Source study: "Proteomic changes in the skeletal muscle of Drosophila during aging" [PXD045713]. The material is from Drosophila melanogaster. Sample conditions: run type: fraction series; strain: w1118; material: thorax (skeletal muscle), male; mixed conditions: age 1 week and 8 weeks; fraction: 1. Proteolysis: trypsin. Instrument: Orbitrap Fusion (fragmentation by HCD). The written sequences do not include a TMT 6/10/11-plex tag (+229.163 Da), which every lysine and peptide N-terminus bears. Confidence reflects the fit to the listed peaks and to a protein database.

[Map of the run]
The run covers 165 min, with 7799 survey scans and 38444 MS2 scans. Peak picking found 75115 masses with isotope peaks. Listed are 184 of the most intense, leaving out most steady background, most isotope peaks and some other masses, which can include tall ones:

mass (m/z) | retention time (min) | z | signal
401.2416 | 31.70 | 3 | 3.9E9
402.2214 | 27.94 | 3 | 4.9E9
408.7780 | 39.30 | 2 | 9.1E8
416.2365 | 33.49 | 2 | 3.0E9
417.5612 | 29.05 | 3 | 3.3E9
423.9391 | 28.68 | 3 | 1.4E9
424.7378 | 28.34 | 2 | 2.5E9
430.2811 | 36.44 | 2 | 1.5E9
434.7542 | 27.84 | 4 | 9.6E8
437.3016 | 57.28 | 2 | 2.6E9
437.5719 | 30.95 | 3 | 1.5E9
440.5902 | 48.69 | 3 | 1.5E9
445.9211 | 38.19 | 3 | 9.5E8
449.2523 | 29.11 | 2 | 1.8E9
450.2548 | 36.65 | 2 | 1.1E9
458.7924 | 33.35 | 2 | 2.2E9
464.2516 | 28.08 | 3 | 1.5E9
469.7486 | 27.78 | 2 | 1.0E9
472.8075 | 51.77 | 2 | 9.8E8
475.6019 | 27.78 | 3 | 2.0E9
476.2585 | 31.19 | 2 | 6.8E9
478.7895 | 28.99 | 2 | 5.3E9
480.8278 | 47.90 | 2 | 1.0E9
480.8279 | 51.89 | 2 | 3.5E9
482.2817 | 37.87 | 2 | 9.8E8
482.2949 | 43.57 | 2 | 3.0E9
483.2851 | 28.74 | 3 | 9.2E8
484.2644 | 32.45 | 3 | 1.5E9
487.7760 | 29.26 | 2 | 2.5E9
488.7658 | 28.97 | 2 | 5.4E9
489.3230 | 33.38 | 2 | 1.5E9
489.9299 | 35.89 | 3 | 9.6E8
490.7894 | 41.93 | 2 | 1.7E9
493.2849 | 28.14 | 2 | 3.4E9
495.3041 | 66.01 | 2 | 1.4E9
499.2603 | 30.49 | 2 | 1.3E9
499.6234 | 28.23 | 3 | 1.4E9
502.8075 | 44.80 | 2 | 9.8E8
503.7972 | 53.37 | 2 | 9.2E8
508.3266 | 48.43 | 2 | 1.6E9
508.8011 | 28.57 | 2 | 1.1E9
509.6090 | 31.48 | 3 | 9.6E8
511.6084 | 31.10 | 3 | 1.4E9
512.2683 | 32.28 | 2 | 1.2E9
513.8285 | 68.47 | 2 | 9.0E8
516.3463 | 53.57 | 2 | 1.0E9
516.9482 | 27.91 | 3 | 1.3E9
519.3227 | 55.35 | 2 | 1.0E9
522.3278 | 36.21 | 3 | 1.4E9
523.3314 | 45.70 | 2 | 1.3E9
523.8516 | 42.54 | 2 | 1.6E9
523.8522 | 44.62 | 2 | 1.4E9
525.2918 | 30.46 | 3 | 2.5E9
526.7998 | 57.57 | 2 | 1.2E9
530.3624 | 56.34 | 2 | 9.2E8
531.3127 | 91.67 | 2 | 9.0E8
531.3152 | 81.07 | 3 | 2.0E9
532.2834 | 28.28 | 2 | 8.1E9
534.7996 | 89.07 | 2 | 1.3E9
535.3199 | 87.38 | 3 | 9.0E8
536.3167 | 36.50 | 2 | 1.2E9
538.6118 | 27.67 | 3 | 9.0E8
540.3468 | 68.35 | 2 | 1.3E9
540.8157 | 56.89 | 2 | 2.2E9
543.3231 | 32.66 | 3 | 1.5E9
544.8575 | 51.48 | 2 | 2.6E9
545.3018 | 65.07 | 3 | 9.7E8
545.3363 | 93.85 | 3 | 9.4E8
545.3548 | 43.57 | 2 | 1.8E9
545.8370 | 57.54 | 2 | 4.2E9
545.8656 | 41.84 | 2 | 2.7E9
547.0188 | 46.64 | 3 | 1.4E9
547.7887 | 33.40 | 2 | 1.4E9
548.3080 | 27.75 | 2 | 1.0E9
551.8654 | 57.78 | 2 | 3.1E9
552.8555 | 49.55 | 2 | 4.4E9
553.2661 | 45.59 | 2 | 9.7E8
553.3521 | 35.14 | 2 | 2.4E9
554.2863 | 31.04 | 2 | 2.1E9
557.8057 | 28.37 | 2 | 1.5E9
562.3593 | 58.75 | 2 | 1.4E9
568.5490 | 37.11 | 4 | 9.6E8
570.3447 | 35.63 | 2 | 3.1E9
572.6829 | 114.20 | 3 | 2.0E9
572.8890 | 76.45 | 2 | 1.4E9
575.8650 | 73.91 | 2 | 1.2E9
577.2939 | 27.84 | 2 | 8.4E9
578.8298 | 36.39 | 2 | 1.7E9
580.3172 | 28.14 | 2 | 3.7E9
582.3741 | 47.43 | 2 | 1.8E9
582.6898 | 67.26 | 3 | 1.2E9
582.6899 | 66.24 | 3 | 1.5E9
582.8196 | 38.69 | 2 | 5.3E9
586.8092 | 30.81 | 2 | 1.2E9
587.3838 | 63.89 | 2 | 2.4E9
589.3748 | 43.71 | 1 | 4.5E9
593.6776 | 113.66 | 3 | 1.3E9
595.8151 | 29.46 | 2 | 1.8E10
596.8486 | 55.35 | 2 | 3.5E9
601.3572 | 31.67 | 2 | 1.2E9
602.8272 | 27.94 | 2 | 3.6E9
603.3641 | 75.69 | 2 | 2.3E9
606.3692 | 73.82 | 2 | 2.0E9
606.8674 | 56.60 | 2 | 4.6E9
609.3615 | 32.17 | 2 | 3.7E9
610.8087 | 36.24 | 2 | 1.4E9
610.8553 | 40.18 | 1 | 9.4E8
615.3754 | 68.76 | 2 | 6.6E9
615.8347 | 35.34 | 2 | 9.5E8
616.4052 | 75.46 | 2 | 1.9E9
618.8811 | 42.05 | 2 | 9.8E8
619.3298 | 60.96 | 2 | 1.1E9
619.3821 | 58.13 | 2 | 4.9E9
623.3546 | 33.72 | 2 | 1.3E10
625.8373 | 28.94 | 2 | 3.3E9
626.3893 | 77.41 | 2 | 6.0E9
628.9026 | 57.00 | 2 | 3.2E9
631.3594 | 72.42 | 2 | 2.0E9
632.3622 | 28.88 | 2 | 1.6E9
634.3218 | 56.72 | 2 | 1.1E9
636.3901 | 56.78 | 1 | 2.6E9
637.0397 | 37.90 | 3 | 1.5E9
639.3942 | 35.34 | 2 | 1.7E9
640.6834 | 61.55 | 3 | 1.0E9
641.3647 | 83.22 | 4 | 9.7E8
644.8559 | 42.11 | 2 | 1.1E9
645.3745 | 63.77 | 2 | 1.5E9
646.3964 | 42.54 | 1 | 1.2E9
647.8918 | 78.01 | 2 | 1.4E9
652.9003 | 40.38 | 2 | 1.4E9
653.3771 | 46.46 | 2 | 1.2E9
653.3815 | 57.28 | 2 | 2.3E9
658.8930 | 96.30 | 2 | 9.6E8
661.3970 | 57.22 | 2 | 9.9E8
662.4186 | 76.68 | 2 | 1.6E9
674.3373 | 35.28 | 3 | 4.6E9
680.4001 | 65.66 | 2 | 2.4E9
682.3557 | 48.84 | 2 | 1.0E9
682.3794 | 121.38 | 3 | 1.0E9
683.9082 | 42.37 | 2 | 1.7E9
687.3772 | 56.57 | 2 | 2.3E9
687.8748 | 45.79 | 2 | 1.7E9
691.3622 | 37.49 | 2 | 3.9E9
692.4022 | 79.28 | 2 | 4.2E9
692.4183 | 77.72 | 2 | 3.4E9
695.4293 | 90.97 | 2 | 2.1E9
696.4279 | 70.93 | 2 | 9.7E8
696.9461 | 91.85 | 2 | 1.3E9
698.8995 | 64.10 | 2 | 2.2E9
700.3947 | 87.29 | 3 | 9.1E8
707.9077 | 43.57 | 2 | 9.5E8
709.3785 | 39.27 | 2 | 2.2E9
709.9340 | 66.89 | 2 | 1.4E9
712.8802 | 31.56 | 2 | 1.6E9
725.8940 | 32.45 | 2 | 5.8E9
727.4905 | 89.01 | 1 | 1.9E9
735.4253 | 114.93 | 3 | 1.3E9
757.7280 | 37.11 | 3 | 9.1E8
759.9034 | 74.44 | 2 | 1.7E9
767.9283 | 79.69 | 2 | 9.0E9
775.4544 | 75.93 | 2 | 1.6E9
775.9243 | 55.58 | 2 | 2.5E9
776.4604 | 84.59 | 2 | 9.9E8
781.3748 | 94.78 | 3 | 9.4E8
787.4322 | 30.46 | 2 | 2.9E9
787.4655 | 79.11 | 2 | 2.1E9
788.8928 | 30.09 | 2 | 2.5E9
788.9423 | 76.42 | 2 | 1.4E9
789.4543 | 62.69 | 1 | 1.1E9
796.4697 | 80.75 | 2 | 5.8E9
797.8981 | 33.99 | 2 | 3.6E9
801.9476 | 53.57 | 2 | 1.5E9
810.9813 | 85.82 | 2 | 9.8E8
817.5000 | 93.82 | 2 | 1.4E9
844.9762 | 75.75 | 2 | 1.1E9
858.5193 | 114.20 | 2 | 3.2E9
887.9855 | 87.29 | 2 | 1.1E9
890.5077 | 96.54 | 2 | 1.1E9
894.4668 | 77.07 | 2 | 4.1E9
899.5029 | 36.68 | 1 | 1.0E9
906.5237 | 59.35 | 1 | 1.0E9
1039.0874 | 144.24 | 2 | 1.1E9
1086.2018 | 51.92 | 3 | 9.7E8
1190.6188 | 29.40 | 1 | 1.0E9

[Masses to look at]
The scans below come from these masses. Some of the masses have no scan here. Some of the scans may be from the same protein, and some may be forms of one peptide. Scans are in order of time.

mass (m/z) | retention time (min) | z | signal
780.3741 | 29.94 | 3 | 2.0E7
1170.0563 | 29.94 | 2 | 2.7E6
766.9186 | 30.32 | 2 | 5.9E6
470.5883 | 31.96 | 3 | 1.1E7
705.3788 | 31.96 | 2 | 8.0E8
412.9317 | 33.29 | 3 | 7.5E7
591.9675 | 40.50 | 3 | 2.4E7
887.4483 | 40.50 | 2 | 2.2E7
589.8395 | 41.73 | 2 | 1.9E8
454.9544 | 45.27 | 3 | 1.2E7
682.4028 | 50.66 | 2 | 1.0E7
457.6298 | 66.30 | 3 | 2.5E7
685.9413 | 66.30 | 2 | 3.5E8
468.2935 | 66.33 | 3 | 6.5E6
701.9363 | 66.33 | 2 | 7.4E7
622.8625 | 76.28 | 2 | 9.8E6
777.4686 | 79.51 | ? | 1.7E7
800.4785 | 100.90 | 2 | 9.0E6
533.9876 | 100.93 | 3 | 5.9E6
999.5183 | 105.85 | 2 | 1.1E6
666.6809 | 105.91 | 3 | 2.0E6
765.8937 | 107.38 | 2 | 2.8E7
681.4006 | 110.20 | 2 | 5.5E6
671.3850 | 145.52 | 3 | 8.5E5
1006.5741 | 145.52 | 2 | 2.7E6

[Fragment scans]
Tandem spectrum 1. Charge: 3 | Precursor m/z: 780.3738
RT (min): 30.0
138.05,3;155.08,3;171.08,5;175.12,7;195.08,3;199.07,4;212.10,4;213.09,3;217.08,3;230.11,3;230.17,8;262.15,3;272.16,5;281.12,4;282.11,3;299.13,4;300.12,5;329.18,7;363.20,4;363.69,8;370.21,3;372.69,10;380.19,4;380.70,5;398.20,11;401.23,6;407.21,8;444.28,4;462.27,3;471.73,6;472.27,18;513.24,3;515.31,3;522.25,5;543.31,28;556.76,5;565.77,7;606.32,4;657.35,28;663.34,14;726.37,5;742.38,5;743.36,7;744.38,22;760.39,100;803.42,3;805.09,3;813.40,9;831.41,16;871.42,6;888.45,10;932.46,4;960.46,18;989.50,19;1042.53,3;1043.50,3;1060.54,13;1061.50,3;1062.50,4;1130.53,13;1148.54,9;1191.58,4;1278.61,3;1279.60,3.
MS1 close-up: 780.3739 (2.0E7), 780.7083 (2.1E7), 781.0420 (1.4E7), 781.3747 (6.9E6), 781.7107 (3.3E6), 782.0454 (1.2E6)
Peak annotations:
y1+ +R: 175.12
y2+ +S: 262.15
y3+ +T: 363.20
y4+ +V: 462.27
y6+ +GS: 606.32
y7+ +G: 663.34
y8+ +P: 760.39
y8++: 380.70
y9+ +Q: 888.45
y10+ +T: 989.50
y11+ +A: 1060.54
y12+ +M: 1191.58
y13+ +S: 1278.61
b2+ +GN: 401.23
b3+ +A: 472.27
b4+ +A: 543.31
b5+ +N: 657.35
b6+ +S: 744.38
b7+ +S: 831.41
b8+ +E: 960.46
b9+ +T: 1061.50
b10+ +S: 1148.54
y8-H2O+: 742.38
y8-NH3+: 743.36
y9-NH3+: 871.42
y11-H2O+: 1042.53
b6-H2O+: 726.37
b7-H2O+: 813.40
b9-H2O+: 1043.50
b10-H2O+: 1130.53
a3+: 444.28
a4+: 515.31
a7+: 803.42
a8+: 932.46
internal PG: 155.08
internal SE-H2O: 199.07
internal PGG: 212.10
internal SE: 217.08
internal TQ: 230.11
internal PGGS: 299.13
internal ATQP: 398.20
cleaved tag: 230.17
b9+ 13C: 1062.50
Possible identities:
#1 GNAANSSETSMATQPGGSVTSR (99%)

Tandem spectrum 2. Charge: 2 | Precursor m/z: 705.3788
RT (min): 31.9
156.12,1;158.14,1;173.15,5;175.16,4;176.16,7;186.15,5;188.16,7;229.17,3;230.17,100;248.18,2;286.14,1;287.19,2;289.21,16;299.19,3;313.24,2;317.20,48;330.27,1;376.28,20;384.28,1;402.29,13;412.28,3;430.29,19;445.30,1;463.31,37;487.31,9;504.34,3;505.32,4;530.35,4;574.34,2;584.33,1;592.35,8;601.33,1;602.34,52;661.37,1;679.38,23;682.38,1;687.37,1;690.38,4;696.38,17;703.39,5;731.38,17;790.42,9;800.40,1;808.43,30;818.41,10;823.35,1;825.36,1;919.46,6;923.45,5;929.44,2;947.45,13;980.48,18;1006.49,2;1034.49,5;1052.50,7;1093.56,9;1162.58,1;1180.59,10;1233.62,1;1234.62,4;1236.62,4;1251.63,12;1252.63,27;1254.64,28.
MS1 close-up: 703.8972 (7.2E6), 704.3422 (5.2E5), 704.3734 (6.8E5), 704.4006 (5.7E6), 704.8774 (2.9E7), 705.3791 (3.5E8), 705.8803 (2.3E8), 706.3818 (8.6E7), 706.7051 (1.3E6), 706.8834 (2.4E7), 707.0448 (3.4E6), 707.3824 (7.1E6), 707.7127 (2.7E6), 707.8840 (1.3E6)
Peak annotations:
y1+ +K: 376.28
y2+ +S: 463.31
y3+ +E: 592.35
y4+ +S: 679.38
y5+ +E: 808.43
y6+ +D: 923.45
y7+ +G: 980.48
y8+ +L: 1093.56
b1+ +S: 317.20
b2+ +L: 430.29
b3+ +G: 487.31
b4+ +D: 602.34
b5+ +E: 731.38
b6+ +S: 818.41
b7+ +E: 947.45
b8+ +S: 1034.49
y2-H2O+: 445.30
y3-H2O+: 574.34
y4-H2O+: 661.37
y5-H2O+: 790.42
b2-H2O+: 412.28
b4-H2O+: 584.33
b6-H2O+: 800.40
b7-H2O+: 929.44
a1+: 289.21
a2+: 402.29
a5+: 703.39
a7+: 919.46
a8+: 1006.49
prec-H2O++: 696.38
internal LGD: 286.14
cleaved tag: 230.17
Possible identities:
#1 SLGDESESK (99%)

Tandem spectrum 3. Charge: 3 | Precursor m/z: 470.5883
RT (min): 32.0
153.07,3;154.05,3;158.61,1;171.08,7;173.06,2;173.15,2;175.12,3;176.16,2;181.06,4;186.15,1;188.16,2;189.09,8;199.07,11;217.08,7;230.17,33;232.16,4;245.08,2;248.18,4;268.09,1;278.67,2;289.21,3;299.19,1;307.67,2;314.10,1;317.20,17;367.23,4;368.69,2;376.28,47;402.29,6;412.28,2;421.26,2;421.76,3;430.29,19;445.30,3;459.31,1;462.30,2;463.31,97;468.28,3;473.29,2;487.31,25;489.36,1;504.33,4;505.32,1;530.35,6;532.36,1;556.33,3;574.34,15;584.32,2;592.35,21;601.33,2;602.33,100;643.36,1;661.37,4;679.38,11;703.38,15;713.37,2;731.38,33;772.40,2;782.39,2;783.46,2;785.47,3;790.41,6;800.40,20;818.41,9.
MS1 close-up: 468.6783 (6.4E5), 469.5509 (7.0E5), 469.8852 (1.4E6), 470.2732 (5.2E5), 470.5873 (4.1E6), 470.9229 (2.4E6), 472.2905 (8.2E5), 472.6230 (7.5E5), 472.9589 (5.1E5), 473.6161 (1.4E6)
The same neutral mass as scan 2, at another charge and at about the same time. Recurring here: scan 2's b3+, b4+, b5+, b6+, y1+, y2+, y3+ and y4+.
Peak annotations:
y1+ +K: 376.28
y2+ +S: 463.31
y2++: 232.16
y3+ +E: 592.35
y4+ +S: 679.38
b1+ +S: 317.20
b2+ +L: 430.29
b3+ +G: 487.31
b4+ +D: 602.33
b5+ +E: 731.38
b6+ +S: 818.41
y2-H2O+: 445.30
y3-H2O+: 574.34
y4-H2O+: 661.37
y5-H2O+: 790.41
b2-H2O+: 412.28
b4-H2O+: 584.32
b5-H2O+: 713.37
b6-H2O+: 800.40
a1+: 289.21
a2+: 402.29
a3+: 459.31
a5+: 703.38
internal GD: 173.06
internal ES-CO: 189.09
internal ES-H2O: 199.07
internal ES: 217.08
internal DE: 245.08
cleaved tag: 230.17
Possible identities:
#1 SLGDESESK (99%)

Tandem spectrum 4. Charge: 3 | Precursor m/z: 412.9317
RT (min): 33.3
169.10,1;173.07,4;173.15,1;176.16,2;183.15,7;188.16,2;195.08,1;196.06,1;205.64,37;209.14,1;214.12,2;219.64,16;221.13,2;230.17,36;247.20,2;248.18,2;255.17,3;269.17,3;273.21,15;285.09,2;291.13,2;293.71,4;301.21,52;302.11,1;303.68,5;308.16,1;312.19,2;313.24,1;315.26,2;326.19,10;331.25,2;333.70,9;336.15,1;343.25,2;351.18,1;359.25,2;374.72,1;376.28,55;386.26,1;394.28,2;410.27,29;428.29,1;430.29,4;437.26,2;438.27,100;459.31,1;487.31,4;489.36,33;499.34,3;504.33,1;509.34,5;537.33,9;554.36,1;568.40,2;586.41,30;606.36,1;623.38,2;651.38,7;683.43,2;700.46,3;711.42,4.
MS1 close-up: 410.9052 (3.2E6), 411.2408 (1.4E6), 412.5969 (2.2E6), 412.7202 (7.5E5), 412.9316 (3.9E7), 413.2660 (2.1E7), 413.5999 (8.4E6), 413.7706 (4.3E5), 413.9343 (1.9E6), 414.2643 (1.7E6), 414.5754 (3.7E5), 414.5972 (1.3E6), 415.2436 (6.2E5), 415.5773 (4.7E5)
Peak annotations:
y1+ +K: 376.28
y2+ +L: 489.36
y3+ +P: 586.41
y3++: 293.71
y4+ +N: 700.46
b1+ +A: 301.21
b2+ +H: 438.27
b2++: 219.64
b3+ +V: 537.33
b3++: 269.17
b4+ +N: 651.38
b4++: 326.19
b5++ +P: 374.72
y1-NH3+: 359.25
y3-H2O+: 568.40
y4-NH3+: 683.43
a1+: 273.21
a2+: 410.27
a3+: 509.34
a4+: 623.38
internal VN: 214.12
internal HVN: 351.18
cleaved tag: 230.17
Possible identities:
#1 AHVNPLK (99%)

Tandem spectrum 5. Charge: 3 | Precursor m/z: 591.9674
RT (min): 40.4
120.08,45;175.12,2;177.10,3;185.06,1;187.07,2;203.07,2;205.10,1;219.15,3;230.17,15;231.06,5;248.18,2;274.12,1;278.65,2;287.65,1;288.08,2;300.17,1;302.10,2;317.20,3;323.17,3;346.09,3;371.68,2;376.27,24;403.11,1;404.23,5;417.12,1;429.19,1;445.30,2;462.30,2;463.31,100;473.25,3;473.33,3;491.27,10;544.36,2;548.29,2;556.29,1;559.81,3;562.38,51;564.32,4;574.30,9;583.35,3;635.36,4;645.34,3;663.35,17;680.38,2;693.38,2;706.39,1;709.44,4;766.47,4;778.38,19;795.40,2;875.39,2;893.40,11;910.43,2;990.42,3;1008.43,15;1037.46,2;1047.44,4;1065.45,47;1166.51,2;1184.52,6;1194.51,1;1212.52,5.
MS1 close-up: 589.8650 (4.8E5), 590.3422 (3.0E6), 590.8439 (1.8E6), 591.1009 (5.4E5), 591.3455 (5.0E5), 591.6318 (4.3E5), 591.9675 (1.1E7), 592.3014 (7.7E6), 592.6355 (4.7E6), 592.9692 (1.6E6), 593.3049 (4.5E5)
Peak annotations:
y1+ +K: 376.27
y2+ +S: 463.31
y3+ +V: 562.38
y4+ +F: 709.44
y5+ +G: 766.47
b1+ +S: 317.20
b2+ +S: 404.23
b3+ +S: 491.27
b5+ +TA: 663.35
b6+ +D: 778.38
b7+ +D: 893.40
b8+ +D: 1008.43
b9+ +G: 1065.45
b10+ +F: 1212.52
y2-H2O+: 445.30
y3-H2O+: 544.36
b3-H2O+: 473.25
b4-H2O+: 574.30
b5-H2O+: 645.34
b7-H2O+: 875.39
b8-H2O+: 990.42
b9-H2O+: 1047.44
b10-H2O+: 1194.51
a5+: 635.36
a9+: 1037.46
a10+: 1184.52
internal GF-CO: 177.10
internal AD: 187.07
internal DD-CO: 203.07
internal GF: 205.10
internal DD: 231.06
internal DDG: 288.08
internal ADD: 302.10
internal DDD: 346.09
internal DDDG: 403.11
internal ADDD: 417.12
Imm-F: 120.08
cleaved tag: 230.17
Possible identities:
#1 SSSTADDDGFVSK (99%)

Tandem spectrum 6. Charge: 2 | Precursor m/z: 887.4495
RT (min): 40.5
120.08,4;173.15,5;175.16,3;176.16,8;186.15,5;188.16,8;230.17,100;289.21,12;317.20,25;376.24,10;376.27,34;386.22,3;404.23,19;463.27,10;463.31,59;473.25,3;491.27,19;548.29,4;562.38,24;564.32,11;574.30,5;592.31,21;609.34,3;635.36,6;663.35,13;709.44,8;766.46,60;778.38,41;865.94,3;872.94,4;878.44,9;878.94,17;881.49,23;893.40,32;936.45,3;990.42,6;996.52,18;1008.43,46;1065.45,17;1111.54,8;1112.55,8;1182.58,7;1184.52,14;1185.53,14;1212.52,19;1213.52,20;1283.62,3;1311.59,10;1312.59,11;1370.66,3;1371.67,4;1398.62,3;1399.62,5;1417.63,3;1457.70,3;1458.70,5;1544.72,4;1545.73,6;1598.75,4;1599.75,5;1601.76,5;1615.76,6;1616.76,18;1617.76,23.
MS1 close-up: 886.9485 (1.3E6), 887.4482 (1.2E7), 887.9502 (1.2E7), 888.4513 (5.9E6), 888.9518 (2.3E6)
Same neutral mass as scan 5, at another charge and at about the same time. Shared peaks include that scan's b8+, b9+, b10+, y1+, y2+, y3+, y4+ and y5+.
Peak annotations:
y1+ +K: 376.27
y2+ +S: 463.31
y3+ +V: 562.38
y4+ +F: 709.44
y5+ +G: 766.46
y6+ +D: 881.49
y7+ +D: 996.52
y8+ +D: 1111.54
y9+ +A: 1182.58
y10+ +T: 1283.62
y11+ +S: 1370.66
y12+ +S: 1457.70
b1+ +S: 317.20
b2+ +S: 404.23
b3+ +S: 491.27
b4+ +T: 592.31
b5+ +A: 663.35
b6+ +D: 778.38
b7+ +D: 893.40
b8+ +D: 1008.43
b9+ +G: 1065.45
b10+ +F: 1212.52
b11+ +V: 1311.59
b12+ +S: 1398.62
b2-H2O+: 386.22
b3-H2O+: 473.25
b4-H2O+: 574.30
b8-H2O+: 990.42
a1+: 289.21
a2+: 376.24
a3+: 463.27
a4+: 564.32
a5+: 635.36
a10+: 1184.52
prec-H2O++: 878.44
Imm-F: 120.08
cleaved tag: 230.17
prec-H2O++ 13C: 878.94
y8+ 13C: 1112.55
a10+ 13C: 1185.53
b10+ 13C: 1213.52
b11+ 13C: 1312.59
y11+ 13C: 1371.67
b12+ 13C: 1399.62
y12+ 13C: 1458.70
Possible identities:
#1 SSSTADDDGFVSK (99%)

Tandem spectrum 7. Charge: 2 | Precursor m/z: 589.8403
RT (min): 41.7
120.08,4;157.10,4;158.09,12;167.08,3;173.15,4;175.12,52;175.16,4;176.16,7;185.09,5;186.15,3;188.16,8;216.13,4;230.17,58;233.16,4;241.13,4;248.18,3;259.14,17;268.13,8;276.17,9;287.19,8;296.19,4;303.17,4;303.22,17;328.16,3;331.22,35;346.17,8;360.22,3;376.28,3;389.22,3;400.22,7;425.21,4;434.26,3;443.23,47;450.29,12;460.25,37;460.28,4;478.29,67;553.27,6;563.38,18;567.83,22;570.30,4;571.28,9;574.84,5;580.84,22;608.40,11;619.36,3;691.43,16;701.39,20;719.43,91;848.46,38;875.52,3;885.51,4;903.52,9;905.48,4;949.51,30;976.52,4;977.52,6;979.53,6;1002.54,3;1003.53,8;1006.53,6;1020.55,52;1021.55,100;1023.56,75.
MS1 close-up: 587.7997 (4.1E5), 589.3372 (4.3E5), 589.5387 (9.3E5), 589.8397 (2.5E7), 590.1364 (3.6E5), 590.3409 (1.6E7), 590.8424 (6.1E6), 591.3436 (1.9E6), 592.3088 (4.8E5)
Peak annotations:
y1+ +R: 175.12
y2+ +T: 276.17
y4+ +PS: 460.25
y6+ +IQ: 701.39
y7+ +F: 848.46
b1+ +T: 331.22
b2+ +F: 478.29
b4+ +IQ: 719.43
b6+ +PS: 903.52
y1-NH3+: 158.09
y2-NH3+: 259.14
y3-NH3+: 346.17
y4-NH3+: 443.23
y5-H2O+: 570.30
y5-NH3+: 571.28
b2-H2O+: 460.28
b6-H2O+: 885.51
a1+: 303.22
a2+: 450.29
a3+: 563.38
a4+: 691.43
a6+: 875.52
prec-H2O++: 580.84
internal PS-CO: 157.10
internal PS-H2O: 167.08
internal PS: 185.09
internal FIQ: 389.22
Imm-F: 120.08
cleaved tag: 230.17
Possible identities:
#1 TFIQPSTR (98%)

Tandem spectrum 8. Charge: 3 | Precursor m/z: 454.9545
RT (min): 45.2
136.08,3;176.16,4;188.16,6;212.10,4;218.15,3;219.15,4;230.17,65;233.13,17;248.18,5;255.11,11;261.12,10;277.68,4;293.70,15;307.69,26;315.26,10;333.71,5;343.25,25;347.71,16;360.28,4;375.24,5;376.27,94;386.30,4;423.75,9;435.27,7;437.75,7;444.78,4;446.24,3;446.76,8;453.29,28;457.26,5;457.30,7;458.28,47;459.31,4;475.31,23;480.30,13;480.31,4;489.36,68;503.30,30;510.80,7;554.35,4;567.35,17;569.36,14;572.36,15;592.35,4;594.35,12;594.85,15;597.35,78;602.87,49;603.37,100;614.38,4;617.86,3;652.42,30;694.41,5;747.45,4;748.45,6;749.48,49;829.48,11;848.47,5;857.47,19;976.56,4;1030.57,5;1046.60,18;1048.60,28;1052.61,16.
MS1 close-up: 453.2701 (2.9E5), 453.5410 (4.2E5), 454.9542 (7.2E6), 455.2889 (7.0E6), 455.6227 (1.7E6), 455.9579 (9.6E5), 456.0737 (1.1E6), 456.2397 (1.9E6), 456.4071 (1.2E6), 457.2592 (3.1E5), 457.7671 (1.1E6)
Peak annotations: no ion series assigned
Possible identities: no reliable match

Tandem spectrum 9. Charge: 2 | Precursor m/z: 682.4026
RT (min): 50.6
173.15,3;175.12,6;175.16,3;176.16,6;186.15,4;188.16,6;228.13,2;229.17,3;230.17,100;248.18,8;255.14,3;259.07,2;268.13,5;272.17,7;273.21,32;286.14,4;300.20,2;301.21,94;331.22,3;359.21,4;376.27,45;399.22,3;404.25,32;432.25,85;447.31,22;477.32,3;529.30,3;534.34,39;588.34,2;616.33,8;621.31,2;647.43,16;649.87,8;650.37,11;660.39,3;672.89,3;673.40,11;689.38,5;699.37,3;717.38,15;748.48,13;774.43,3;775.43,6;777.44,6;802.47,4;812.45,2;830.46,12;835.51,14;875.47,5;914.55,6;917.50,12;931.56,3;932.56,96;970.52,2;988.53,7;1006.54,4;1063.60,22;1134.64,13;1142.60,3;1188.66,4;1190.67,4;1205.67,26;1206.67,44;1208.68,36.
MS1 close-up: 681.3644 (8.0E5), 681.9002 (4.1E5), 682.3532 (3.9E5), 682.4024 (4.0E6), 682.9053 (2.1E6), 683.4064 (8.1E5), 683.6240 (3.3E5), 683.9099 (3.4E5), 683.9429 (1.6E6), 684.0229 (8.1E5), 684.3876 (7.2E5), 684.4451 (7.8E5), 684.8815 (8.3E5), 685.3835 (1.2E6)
Peak annotations:
y1+ +K: 376.27
y2+ +A: 447.31
y3+ +S: 534.34
y4+ +L: 647.43
y5+ +T: 748.48
y6+ +S: 835.51
y7+ +P: 932.56
y8+ +M: 1063.60
b1+ +A: 301.21
b2+ +M: 432.25
b3+ +P: 529.30
b4+ +S: 616.33
b5+ +T: 717.38
b6+ +L: 830.46
b7+ +S: 917.50
b8+ +A: 988.53
y7-H2O+: 914.55
b5-H2O+: 699.37
b6-H2O+: 812.45
b8-H2O+: 970.52
a1+: 273.21
a2+: 404.25
a4+: 588.34
a5+: 689.38
a6+: 802.47
prec-H2O++: 673.40
internal PST-H2O: 268.13
internal PST: 286.14
internal PSTL: 399.22
cleaved tag: 230.17
Possible identities:
#1 AMPSTLSAK (99%)

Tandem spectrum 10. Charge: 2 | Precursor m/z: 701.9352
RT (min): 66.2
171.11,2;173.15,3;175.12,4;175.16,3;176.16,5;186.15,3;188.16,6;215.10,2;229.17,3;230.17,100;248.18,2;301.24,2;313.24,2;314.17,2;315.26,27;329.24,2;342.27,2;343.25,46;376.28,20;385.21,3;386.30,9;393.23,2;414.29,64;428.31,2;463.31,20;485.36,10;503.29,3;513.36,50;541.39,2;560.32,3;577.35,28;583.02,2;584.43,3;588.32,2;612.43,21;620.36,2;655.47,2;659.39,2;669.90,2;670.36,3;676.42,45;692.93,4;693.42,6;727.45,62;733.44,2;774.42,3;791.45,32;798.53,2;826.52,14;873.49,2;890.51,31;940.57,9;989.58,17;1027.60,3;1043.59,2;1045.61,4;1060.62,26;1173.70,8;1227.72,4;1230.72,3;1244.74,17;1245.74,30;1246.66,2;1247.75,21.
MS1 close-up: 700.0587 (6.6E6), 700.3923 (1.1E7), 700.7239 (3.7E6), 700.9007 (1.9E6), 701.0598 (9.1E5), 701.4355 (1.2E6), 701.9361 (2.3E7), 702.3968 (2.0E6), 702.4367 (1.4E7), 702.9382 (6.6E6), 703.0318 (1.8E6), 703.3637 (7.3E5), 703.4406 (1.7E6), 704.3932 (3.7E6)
Peak annotations:
y1+ +K: 376.28
y2+ +S: 463.31
y3+ +N: 577.35
y4+ +V: 676.42
y5+ +D: 791.45
y6+ +V: 890.51
y7+ +V: 989.58
y8+ +A: 1060.62
b1+ +L: 343.25
b2+ +A: 414.29
b3+ +V: 513.36
b4+ +V: 612.43
b5+ +D: 727.45
b6+ +V: 826.52
b7+ +N: 940.57
b8+ +S: 1027.60
y3-NH3+: 560.32
y4-NH3+: 659.39
y5-NH3+: 774.42
y6-NH3+: 873.49
y8-NH3+: 1043.59
a1+: 315.26
a2+: 386.30
a3+: 485.36
a4+: 584.43
a6+: 798.53
prec-H2O++: 692.93
prec-NH3++: 693.42
internal AV: 171.11
internal VD: 215.10
internal VVD: 314.17
internal AVVD: 385.21
cleaved tag: 230.17
Possible identities:
#1 LAVVDVNSK (99%)

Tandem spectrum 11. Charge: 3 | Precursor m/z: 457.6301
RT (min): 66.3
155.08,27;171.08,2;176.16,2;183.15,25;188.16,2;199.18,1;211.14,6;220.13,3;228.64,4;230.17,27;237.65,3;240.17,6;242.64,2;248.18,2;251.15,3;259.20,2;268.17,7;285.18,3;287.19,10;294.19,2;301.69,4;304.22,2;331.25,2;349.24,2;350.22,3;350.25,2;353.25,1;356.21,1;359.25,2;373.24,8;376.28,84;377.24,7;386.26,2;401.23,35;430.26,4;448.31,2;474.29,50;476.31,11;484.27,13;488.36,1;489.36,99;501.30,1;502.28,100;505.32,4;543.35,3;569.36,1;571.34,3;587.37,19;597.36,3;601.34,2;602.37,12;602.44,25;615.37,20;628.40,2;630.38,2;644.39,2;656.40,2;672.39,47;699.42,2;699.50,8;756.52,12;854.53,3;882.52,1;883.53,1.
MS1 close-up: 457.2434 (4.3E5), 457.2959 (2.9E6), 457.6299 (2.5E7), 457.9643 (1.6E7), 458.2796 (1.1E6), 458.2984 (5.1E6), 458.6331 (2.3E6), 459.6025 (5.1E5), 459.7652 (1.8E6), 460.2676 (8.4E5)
Peak annotations:
y1+ +K: 376.28
y2+ +I: 489.36
y3+ +I: 602.44
y4+ +P: 699.50
y4++: 350.25
y5+ +G: 756.52
b1+ +G: 287.19
b2+ +N: 401.23
b3+ +T: 502.28
b4+ +I: 615.37
b5+ +G: 672.39
b7+ +PI: 882.52
y1-NH3+: 359.25
b3-H2O+: 484.27
b4-H2O+: 597.36
a1+: 259.20
a2+: 373.24
a3+: 474.29
a4+: 587.37
a5+: 644.39
a7+: 854.53
internal GP: 155.08
internal PI-CO: 183.15
internal PI: 211.14
internal IGP: 268.17
cleaved tag: 230.17
b7+ 13C: 883.53
Possible identities:
#1 GNTIGPIIK (99%)

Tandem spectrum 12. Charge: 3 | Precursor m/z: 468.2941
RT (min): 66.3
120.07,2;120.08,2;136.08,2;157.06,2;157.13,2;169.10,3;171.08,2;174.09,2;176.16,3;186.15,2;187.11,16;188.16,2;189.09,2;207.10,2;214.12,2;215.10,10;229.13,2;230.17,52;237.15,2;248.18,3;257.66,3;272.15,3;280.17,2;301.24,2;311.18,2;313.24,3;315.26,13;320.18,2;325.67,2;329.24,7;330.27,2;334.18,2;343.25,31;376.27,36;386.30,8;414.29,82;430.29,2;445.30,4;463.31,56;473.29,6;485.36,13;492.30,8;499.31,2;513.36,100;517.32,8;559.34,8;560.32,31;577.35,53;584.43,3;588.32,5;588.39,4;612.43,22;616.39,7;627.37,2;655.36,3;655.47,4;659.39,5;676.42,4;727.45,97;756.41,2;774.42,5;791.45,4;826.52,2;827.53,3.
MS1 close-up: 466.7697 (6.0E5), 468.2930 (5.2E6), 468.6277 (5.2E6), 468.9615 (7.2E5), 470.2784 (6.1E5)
The same neutral mass as scan 10, at another charge and at about the same time. Recurring here: that scan's b4+, b5+, b6+, y1+, y2+, y3+, y4+ and y5+.
Peak annotations:
y1+ +K: 376.27
y2+ +S: 463.31
y3+ +N: 577.35
y4+ +V: 676.42
y5+ +D: 791.45
b1+ +L: 343.25
b2+ +A: 414.29
b3+ +V: 513.36
b4+ +V: 612.43
b5+ +D: 727.45
b6+ +V: 826.52
y2-H2O+: 445.30
y3-H2O+: 559.34
y3-NH3+: 560.32
y3-H2O++: 280.17
y4-NH3+: 659.39
y5-NH3+: 774.42
a1+: 315.26
a2+: 386.30
a3+: 485.36
a4+: 584.43
internal VD-CO: 187.11
internal VN: 214.12
internal VD: 215.10
cleaved tag: 230.17
Possible identities:
#1 LAVVDVNSK (99%)

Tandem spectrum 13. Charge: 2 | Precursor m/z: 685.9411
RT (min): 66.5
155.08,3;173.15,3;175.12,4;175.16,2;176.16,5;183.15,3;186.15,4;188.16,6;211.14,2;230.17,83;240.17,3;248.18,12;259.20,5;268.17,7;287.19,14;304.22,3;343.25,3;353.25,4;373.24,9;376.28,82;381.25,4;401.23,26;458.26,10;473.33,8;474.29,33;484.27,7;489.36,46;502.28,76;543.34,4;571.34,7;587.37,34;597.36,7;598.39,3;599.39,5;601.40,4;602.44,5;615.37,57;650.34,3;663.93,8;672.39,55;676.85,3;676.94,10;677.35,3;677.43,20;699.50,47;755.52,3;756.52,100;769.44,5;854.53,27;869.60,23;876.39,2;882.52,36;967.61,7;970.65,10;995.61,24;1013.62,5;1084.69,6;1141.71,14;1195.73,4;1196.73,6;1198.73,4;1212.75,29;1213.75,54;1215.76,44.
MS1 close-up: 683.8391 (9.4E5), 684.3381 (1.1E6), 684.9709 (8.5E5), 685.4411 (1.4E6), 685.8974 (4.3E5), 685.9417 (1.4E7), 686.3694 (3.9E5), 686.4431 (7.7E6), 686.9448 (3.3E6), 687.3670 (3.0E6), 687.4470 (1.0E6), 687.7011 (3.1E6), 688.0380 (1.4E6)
Same neutral mass as scan 11, at another charge and at about the same time. Shared peaks include scan 11's b4+, b5+, b7+, y1+, y2+, y3+, y4+ and y5+.
Peak annotations:
y1+ +K: 376.28
y2+ +I: 489.36
y3+ +I: 602.44
y4+ +P: 699.50
y5+ +G: 756.52
y6+ +I: 869.60
y7+ +T: 970.65
y8+ +N: 1084.69
b1+ +G: 287.19
b2+ +N: 401.23
b3+ +T: 502.28
b4+ +I: 615.37
b5+ +G: 672.39
b6+ +P: 769.44
b7+ +I: 882.52
b8+ +I: 995.61
b3-H2O+: 484.27
b4-H2O+: 597.36
a1+: 259.20
a2+: 373.24
a3+: 474.29
a4+: 587.37
a7+: 854.53
a8+: 967.61
prec-H2O++: 676.94
prec-NH3++: 677.43
internal GP: 155.08
internal PI-CO: 183.15
internal PI: 211.14
internal IGP: 268.17
internal IGPI: 381.25
cleaved tag: 230.17
Possible identities:
#1 GNTIGPIIK (99%)

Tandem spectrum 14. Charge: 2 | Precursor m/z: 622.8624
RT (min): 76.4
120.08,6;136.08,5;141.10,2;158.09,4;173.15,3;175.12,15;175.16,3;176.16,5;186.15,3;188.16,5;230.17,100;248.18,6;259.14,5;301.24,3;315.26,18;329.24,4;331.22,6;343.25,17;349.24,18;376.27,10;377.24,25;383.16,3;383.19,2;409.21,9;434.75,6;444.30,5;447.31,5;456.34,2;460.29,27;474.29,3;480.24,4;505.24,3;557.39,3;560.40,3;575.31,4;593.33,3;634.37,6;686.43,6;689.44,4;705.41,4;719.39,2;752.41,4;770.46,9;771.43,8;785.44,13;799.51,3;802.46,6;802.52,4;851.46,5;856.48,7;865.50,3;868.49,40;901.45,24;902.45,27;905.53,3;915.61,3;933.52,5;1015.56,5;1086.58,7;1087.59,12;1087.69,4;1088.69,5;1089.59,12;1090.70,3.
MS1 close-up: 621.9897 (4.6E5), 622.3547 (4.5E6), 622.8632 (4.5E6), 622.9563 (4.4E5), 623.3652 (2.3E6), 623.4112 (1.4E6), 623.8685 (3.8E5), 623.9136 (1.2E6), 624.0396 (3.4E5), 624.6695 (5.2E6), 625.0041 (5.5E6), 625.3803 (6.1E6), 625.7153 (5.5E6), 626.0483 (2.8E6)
Peak annotations:
y1+ +R: 175.12
y4+ +AIT: 460.29
y5+ +D: 575.31
y7+ +PV: 771.43
y8+ +P: 868.49
y8++: 434.75
b1+ +F: 377.24
b2+ +P: 474.29
b5+ +PVD: 785.44
b6+ +A: 856.48
y1-NH3+: 158.09
y2-NH3+: 259.14
y8-NH3+: 851.46
a1+: 349.24
internal PVDA: 383.19
internal PPVD: 409.21
internal PPVDA: 480.24
internal PPVDAI: 593.33
Imm-F: 120.08
cleaved tag: 230.17
Possible identities:
#1 FPPVDAITR (99%)

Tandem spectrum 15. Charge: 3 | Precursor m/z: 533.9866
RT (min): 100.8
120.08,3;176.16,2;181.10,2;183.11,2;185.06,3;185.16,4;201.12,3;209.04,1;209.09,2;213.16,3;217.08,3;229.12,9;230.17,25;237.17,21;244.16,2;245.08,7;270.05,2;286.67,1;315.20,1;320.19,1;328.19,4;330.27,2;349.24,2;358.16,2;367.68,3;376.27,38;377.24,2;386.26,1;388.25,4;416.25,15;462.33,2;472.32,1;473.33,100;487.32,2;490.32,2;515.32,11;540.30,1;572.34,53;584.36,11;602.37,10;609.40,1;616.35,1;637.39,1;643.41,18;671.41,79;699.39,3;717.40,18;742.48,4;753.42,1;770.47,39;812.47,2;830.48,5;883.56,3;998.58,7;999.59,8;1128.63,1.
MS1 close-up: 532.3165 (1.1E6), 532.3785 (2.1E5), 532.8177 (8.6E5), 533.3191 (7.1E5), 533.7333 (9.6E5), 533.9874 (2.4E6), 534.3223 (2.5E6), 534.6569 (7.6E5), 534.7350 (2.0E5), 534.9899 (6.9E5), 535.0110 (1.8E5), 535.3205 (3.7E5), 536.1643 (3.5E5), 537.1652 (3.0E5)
Peak annotations:
y1+ +K: 376.27
y2+ +P: 473.33
y2++: 237.17
y3+ +E: 602.37
y4+ +D: 717.40
y5+ +L: 830.48
b1+ +W: 416.25
b2+ +V: 515.32
b3+ +G: 572.34
b4+ +V: 671.41
b5+ +V: 770.47
b6+ +L: 883.56
b7+ +D: 998.58
y3-H2O+: 584.36
y4-H2O+: 699.39
y5-H2O+: 812.47
a1+: 388.25
a2+: 487.32
a4+: 643.41
a5+: 742.48
internal VL-CO: 185.16
internal LD-CO: 201.12
internal VL: 213.16
internal DE-CO: 217.08
internal LD: 229.12
internal DE: 245.08
internal VLD: 328.19
internal LDE: 358.16
cleaved tag: 230.17
b7+ 13C: 999.59
Possible identities:
#1 WVGVVLDEPK (99%)

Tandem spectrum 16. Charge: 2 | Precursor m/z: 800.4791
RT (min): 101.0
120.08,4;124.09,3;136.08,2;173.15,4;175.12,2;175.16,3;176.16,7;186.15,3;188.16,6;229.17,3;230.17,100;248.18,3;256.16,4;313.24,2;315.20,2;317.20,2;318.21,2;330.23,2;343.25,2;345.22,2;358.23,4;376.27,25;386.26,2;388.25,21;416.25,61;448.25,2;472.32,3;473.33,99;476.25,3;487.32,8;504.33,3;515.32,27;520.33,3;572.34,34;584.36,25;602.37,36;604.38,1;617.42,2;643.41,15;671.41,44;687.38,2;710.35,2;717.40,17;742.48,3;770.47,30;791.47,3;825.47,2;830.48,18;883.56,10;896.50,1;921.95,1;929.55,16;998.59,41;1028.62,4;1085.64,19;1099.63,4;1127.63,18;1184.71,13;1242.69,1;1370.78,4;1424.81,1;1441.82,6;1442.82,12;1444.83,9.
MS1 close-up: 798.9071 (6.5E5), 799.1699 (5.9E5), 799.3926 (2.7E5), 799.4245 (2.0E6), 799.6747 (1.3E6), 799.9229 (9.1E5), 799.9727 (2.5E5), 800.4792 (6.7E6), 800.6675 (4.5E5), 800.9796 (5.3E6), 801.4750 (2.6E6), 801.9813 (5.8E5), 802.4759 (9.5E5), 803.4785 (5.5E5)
The same neutral mass as scan 15, in a different charge state and at about the same time. The peaks in common include that scan's b5+, b6+, b7+, y1+, y2+, y3+, y4+ and y5+.
Peak annotations:
y1+ +K: 376.27
y2+ +P: 473.33
y3+ +E: 602.37
y4+ +D: 717.40
y5+ +L: 830.48
y6+ +V: 929.55
y7+ +V: 1028.62
y8+ +G: 1085.64
y9+ +V: 1184.71
b1+ +W: 416.25
b2+ +V: 515.32
b3+ +G: 572.34
b4+ +V: 671.41
b5+ +V: 770.47
b6+ +L: 883.56
b7+ +D: 998.59
b8+ +E: 1127.63
y3-H2O+: 584.36
a1+: 388.25
a2+: 487.32
a4+: 643.41
a5+: 742.48
a8+: 1099.63
prec-H2O++: 791.47
internal VGV: 256.16
cleaved tag: 230.17
Possible identities:
#1 WVGVVLDEPK (99%)

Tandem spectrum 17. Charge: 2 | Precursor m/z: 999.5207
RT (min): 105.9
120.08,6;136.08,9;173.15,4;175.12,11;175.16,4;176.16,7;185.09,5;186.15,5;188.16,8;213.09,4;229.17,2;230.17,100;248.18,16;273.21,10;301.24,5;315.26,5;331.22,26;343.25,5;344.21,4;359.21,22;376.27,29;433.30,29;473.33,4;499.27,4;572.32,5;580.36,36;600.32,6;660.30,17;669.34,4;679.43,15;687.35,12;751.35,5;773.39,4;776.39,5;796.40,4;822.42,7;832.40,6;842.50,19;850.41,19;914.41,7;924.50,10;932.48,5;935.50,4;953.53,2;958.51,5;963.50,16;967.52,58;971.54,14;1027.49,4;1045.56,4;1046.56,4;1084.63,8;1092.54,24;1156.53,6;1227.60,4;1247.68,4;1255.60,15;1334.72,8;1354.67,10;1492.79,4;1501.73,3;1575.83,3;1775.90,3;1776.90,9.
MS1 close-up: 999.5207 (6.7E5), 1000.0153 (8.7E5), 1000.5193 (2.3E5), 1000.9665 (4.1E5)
Peak annotations:
y1+ +K: 376.27
y2+ +G: 433.30
y3+ +F: 580.36
y4+ +V: 679.43
y5+ +Y: 842.50
y6+ +E: 971.54
y7+ +I: 1084.63
y8+ +Y: 1247.68
y9+ +S: 1334.72
y11+ +GT: 1492.79
b1+ +E: 359.21
b5+: 751.35
b6+ +Y: 914.41
b7+ +I: 1027.49
b8+ +E: 1156.53
y6-H2O+: 953.53
y12-CH4SO+: 1575.83
b3-CH4SO+: 499.27
b4-CH4SO+: 600.32
b5-CH4SO+: 687.35
b6-CH4SO+: 850.41
b7-CH4SO+: 963.50
b8-CH4SO+: 1092.54
b9-CH4SO+: 1255.60
b10-CH4SO+: 1354.67
b11-CH4SO+: 1501.73
a1+: 331.22
prec-CH4SO++: 967.52
Imm-F: 120.08
Imm-Y: 136.08
cleaved tag: 230.17
Possible identities:
#1 EM[Oxidation]GTSYIEYVFGK (99%)

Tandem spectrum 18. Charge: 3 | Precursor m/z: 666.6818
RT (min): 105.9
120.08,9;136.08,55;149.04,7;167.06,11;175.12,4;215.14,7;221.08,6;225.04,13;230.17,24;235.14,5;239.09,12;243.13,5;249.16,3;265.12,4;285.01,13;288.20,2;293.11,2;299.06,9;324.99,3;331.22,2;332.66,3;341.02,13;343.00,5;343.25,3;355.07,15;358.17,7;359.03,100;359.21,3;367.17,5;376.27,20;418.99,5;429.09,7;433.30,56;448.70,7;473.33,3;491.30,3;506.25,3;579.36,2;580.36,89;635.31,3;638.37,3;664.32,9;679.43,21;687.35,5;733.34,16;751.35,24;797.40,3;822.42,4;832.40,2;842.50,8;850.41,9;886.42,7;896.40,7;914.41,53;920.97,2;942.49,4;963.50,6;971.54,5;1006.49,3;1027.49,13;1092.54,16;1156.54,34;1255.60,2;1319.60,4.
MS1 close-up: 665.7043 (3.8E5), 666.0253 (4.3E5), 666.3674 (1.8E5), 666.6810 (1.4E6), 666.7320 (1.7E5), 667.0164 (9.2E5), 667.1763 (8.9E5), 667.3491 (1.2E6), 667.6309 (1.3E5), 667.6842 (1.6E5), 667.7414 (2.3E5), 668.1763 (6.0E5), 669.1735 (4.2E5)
The same neutral mass as scan 17, in a different charge state and at about the same time. Shared peaks include scan 17's b7+, b8+, y1+, y2+, y3+, y4+, y5+ and y6+.
Peak annotations:
y1+ +K: 376.27
y2+ +G: 433.30
y3+ +F: 580.36
y4+ +V: 679.43
y5+ +Y: 842.50
y6+ +E: 971.54
b1+ +E: 359.21
b2+ +M[Oxidation]: 506.25
b4+ +GT: 664.32
b5+ +S: 751.35
b6+ +Y: 914.41
b7+ +I: 1027.49
b8+ +E: 1156.54
b9+ +Y: 1319.60
b5-CH4SO+: 687.35
b5-H2O+: 733.34
b6-CH4SO+: 850.41
b6-H2O+: 896.40
b7-CH4SO+: 963.50
b8-CH4SO+: 1092.54
b9-CH4SO+: 1255.60
a1+: 331.22
a6+: 886.42
internal IE-CO: 215.14
internal IE: 243.13
internal EY-CO: 265.12
internal EY: 293.11
Imm-F: 120.08
Imm-Y: 136.08
cleaved tag: 230.17
Possible identities:
#1 EM[Oxidation]GTSYIEYVFGK (99%)

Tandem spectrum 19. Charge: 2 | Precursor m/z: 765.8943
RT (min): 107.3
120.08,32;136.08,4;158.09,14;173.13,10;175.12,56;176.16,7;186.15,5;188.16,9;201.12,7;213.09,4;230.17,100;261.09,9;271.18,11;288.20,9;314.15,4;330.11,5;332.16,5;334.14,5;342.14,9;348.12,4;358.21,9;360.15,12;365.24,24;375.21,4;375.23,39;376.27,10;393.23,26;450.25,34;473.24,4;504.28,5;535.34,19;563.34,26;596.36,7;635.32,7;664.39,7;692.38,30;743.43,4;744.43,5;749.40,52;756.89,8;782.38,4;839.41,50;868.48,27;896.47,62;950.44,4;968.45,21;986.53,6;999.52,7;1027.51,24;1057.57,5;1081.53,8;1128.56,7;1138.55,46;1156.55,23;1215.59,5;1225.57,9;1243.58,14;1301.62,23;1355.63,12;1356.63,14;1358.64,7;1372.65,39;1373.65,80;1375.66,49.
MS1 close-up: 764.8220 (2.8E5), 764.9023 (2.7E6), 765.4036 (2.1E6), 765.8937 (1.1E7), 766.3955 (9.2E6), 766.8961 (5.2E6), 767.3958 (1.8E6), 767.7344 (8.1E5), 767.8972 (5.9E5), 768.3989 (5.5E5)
Peak annotations:
y1+ +R: 175.12
y2+ +L: 288.20
y3+ +S: 375.23
y4+ +E: 504.28
y5+ +M: 635.32
y6+ +F: 782.38
y7+ +G: 839.41
y8+ +E: 968.45
y9+ +I: 1081.53
y10+ +G: 1138.55
b1+ +Y: 393.23
b2+ +G: 450.25
b3+ +I: 563.34
b4+ +E: 692.38
b5+ +G: 749.40
b6+ +F: 896.47
b7+ +M: 1027.51
b8+ +E: 1156.55
b9+ +S: 1243.58
y1-NH3+: 158.09
y2-NH3+: 271.18
y3-NH3+: 358.21
y8-H2O+: 950.44
b9-H2O+: 1225.57
a1+: 365.24
a3+: 535.34
a4+: 664.39
a6+: 868.48
a7+: 999.52
a8+: 1128.56
a9+: 1215.59
prec-H2O++: 756.89
internal SL-CO: 173.13
internal SL: 201.12
internal ME: 261.09
internal MES-H2O: 330.11
internal EGF: 334.14
internal MES: 348.12
Imm-F: 120.08
Imm-Y: 136.08
cleaved tag: 230.17
Possible identities:
#1 YGIEGFMESLR (99%)

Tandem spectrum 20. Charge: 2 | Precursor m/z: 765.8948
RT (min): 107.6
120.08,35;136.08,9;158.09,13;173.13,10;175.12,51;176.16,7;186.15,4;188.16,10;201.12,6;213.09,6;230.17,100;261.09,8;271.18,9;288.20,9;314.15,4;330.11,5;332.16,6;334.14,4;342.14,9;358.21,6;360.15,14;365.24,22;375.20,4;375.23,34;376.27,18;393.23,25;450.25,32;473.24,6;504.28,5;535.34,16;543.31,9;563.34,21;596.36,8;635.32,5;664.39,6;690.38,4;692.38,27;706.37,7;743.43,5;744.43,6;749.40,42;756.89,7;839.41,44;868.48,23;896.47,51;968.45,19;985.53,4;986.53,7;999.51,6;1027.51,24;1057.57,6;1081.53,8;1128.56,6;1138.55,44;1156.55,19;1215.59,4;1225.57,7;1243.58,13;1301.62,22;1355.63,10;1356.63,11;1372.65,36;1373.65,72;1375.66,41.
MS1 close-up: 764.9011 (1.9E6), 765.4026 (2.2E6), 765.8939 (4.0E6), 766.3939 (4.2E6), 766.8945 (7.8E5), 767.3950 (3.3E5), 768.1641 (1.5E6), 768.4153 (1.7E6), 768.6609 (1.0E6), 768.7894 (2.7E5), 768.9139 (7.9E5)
Same precursor as scan 19 and at about the same time. Recurring here: that scan's y2+, y3+, y4+, y5+, y7+, y8+, y9+ and y10+.
Peak annotations:
y1+ +R: 175.12
y2+ +L: 288.20
y3+ +S: 375.23
y4+ +E: 504.28
y5+ +M: 635.32
y7+ +GF: 839.41
y8+ +E: 968.45
y9+ +I: 1081.53
y10+ +G: 1138.55
b1+ +Y: 393.23
b2+ +G: 450.25
b3+ +I: 563.34
b4+ +E: 692.38
b5+ +G: 749.40
b6+ +F: 896.47
b7+ +M: 1027.51
b8+ +E: 1156.55
b9+ +S: 1243.58
y1-NH3+: 158.09
y2-NH3+: 271.18
y3-NH3+: 358.21
b9-H2O+: 1225.57
a1+: 365.24
a3+: 535.34
a4+: 664.39
a6+: 868.48
a7+: 999.51
a8+: 1128.56
a9+: 1215.59
prec-H2O++: 756.89
internal SL-CO: 173.13
internal SL: 201.12
internal ME: 261.09
internal EGF: 334.14
Imm-F: 120.08
Imm-Y: 136.08
cleaved tag: 230.17
Possible identities:
#1 YGIEGFMESLR (99%)

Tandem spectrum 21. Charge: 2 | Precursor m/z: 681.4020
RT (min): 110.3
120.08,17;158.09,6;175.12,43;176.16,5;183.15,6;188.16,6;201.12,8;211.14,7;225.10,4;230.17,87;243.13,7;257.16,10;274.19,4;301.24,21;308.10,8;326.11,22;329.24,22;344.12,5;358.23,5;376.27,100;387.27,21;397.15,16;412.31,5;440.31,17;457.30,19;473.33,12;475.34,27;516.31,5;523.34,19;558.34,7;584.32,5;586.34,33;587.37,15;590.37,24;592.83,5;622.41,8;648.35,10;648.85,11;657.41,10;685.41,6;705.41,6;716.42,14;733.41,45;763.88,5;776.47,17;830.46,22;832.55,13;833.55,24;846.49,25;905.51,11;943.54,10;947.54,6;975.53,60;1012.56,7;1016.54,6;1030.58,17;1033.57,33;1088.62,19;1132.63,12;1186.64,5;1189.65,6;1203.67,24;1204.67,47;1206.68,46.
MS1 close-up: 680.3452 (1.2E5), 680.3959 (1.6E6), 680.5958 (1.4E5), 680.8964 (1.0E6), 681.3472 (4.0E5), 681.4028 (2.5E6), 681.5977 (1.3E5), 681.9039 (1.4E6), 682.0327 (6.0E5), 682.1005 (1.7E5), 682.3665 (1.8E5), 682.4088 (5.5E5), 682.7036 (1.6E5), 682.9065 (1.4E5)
Peak annotations:
y1+ +R: 175.12
y2+ +V: 274.19
y3+ +L: 387.27
y4+ +E: 516.31
y6+ +FI: 776.47
y7+ +E: 905.51
y8+ +Q: 1033.57
b1+ +V: 329.24
b2+ +Q: 457.30
b3+ +E: 586.34
b4+ +F: 733.41
b5+ +I: 846.49
b6+ +E: 975.53
b7+ +L: 1088.62
y1-NH3+: 158.09
y2-NH3+: 257.16
y8-NH3+: 1016.54
a1+: 301.24
a3+: 558.34
a4+: 705.41
a6+: 947.54
Imm-F: 120.08
cleaved tag: 230.17
Possible identities:
#1 VQEFIELVR (99%)

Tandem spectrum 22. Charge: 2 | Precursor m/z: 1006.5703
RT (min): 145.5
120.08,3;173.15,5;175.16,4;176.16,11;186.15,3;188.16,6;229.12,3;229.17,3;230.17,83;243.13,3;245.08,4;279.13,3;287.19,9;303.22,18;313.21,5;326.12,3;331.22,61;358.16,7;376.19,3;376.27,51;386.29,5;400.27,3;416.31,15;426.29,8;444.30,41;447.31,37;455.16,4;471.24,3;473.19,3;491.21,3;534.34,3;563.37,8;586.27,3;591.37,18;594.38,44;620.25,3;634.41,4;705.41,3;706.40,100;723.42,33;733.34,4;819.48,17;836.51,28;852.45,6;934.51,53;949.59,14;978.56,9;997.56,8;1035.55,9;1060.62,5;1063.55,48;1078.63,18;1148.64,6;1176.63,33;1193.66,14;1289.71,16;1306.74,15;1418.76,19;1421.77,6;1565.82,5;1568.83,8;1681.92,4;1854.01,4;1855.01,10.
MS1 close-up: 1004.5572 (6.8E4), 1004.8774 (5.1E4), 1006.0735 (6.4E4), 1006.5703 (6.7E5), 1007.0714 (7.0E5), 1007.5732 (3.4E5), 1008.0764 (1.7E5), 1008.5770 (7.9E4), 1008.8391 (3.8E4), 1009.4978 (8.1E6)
Peak annotations:
y1+ +K: 376.27
y2+ +A: 447.31
y3+ +F: 594.38
y4+ +E: 723.42
y5+ +L: 836.51
y6+ +L: 949.59
y7+ +E: 1078.63
y8+ +D: 1193.66
y9+ +I: 1306.74
y10+ +D: 1421.77
y11+ +F: 1568.83
y12+ +I: 1681.92
b1+ +T: 331.22
b2+ +I: 444.30
b3+ +F: 591.37
b4+ +D: 706.40
b5+ +I: 819.48
b6+ +D: 934.51
b7+ +E: 1063.55
b8+ +L: 1176.63
b9+ +L: 1289.71
b10+ +E: 1418.76
b11+ +F: 1565.82
y4-H2O+: 705.41
y7-H2O+: 1060.62
b2-H2O+: 426.29
a1+: 303.22
a2+: 416.31
a3+: 563.37
a7+: 1035.55
a8+: 1148.64
prec-H2O++: 997.56
internal DI: 229.12
internal EL: 243.13
internal DE: 245.08
internal IDE: 358.16
internal IFD: 376.19
internal IDEL: 471.24
internal DIDE: 473.19
internal FDID: 491.21
Imm-F: 120.08
cleaved tag: 230.17
Possible identities:
#1 TIFDIDELLEFAK (99%)

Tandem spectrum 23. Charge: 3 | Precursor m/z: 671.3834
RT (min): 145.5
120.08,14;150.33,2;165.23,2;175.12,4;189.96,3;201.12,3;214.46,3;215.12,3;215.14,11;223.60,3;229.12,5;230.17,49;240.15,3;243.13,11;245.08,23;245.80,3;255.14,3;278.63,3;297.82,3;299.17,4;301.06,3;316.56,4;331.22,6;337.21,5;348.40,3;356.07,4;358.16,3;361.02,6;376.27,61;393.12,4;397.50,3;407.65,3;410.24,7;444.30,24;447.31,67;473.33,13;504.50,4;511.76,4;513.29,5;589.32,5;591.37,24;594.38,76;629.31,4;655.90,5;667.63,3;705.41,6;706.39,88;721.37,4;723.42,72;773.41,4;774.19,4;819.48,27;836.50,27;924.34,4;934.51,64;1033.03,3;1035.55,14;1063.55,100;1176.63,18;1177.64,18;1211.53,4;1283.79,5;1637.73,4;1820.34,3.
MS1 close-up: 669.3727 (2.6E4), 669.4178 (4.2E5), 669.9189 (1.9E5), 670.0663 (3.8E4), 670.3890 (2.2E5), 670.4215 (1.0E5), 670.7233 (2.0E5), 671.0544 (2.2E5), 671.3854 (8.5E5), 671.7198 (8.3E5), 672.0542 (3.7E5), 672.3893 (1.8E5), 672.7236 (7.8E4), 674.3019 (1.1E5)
Same neutral mass as scan 22, in a different charge state and at about the same time. Recurring here: that scan's b6+, b7+, b8+, y1+, y2+, y3+, y4+ and y5+.
Peak annotations:
y1+ +K: 376.27
y2+ +A: 447.31
y3+ +F: 594.38
y4+ +E: 723.42
y5+ +L: 836.50
b1+ +T: 331.22
b2+ +I: 444.30
b3+ +F: 591.37
b4+ +D: 706.39
b5+ +I: 819.48
b6+ +D: 934.51
b7+ +E: 1063.55
b8+ +L: 1176.63
y4-H2O+: 705.41
y5-NH3++: 410.24
a7+: 1035.55
internal DI-CO: 201.12
internal EL-CO: 215.14
internal DI: 229.12
internal EL: 243.13
internal DE: 245.08
internal IDE: 358.16
Imm-F: 120.08
cleaved tag: 230.17
b8+ 13C: 1177.64
Possible identities:
#1 TIFDIDELLEFAK (99%)

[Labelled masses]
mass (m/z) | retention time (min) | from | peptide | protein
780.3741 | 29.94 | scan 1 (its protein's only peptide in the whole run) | GNAANSSETSMATQPGGSVTSR | Nckx30C (rests on one peptide)
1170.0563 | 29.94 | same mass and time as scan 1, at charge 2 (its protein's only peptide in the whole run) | GNAANSSETSMATQPGGSVTSR | Nckx30C (rests on one peptide)
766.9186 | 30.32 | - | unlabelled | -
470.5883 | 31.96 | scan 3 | SLGDESESK | Prolyl endopeptidase (Q9VKW5)
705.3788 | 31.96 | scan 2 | SLGDESESK | Prolyl endopeptidase (Q9VKW5)
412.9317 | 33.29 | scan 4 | AHVNPLK | Prat2
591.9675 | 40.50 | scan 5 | SSSTADDDGFVSK | Cyp4p1
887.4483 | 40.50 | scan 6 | SSSTADDDGFVSK | Cyp4p1
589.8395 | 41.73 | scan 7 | TFIQPSTR | Prat2
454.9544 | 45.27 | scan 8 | unlabelled | -
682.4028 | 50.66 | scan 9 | AMPSTLSAK | Prolyl endopeptidase (Q9VKW5)
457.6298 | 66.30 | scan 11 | GNTIGPIIK | Prat2
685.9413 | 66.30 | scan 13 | GNTIGPIIK | Prat2
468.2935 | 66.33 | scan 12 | LAVVDVNSK | RH48101p (Q9VCR9)
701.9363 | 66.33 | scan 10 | LAVVDVNSK | RH48101p (Q9VCR9)
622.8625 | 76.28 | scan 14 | FPPVDAITR | DCTN1-p150
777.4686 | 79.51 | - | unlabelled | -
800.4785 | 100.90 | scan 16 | WVGVVLDEPK | DCTN1-p150
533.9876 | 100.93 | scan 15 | WVGVVLDEPK | DCTN1-p150
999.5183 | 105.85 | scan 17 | EM[Oxidation]GTSYIEYVFGK | Cyp4p1
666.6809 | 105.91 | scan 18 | EM[Oxidation]GTSYIEYVFGK | Cyp4p1
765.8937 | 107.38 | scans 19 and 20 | YGIEGFMESLR | RH48101p (Q9VCR9)
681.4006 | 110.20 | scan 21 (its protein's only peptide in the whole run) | VQEFIELVR | Kaz (rests on one peptide)
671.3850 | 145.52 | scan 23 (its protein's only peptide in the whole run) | TIFDIDELLEFAK | CG18473 (rests on one peptide)
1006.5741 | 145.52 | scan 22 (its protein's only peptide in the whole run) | TIFDIDELLEFAK | CG18473 (rests on one peptide)

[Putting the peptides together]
- Scans 2, 3 and 9: 2 peptides of Prolyl endopeptidase (Dmel\CG5355, Q9VKW5). These scans cover residues 39-47 and 149-157 of its 756 residues.
- Scans 4, 7, 11 and 13: 3 peptides of Amidophosphoribosyltransferase (Prat2, Q967S0). These scans cover residues 401-408, 440-448 and 519-525 of its 547 residues.
- Scans 5, 6, 17 and 18: 2 peptides of Cytochrome P450 4p1 (Cyp4p1, Q9V558). These scans cover residues 79-91 and 275-287 of its 513 residues.
- Scans 10, 12, 19 and 20: 2 peptides of RH48101p (Dmel\CG17121, Q9VCR9). These scans cover residues 119-127 and 247-257 of its 361 residues.
- Scans 14, 15 and 16: 2 peptides of Dynactin subunit 1 (DCTN1-p150, P13496). These scans cover residues 36-45 and 658-666 of its 1265 residues.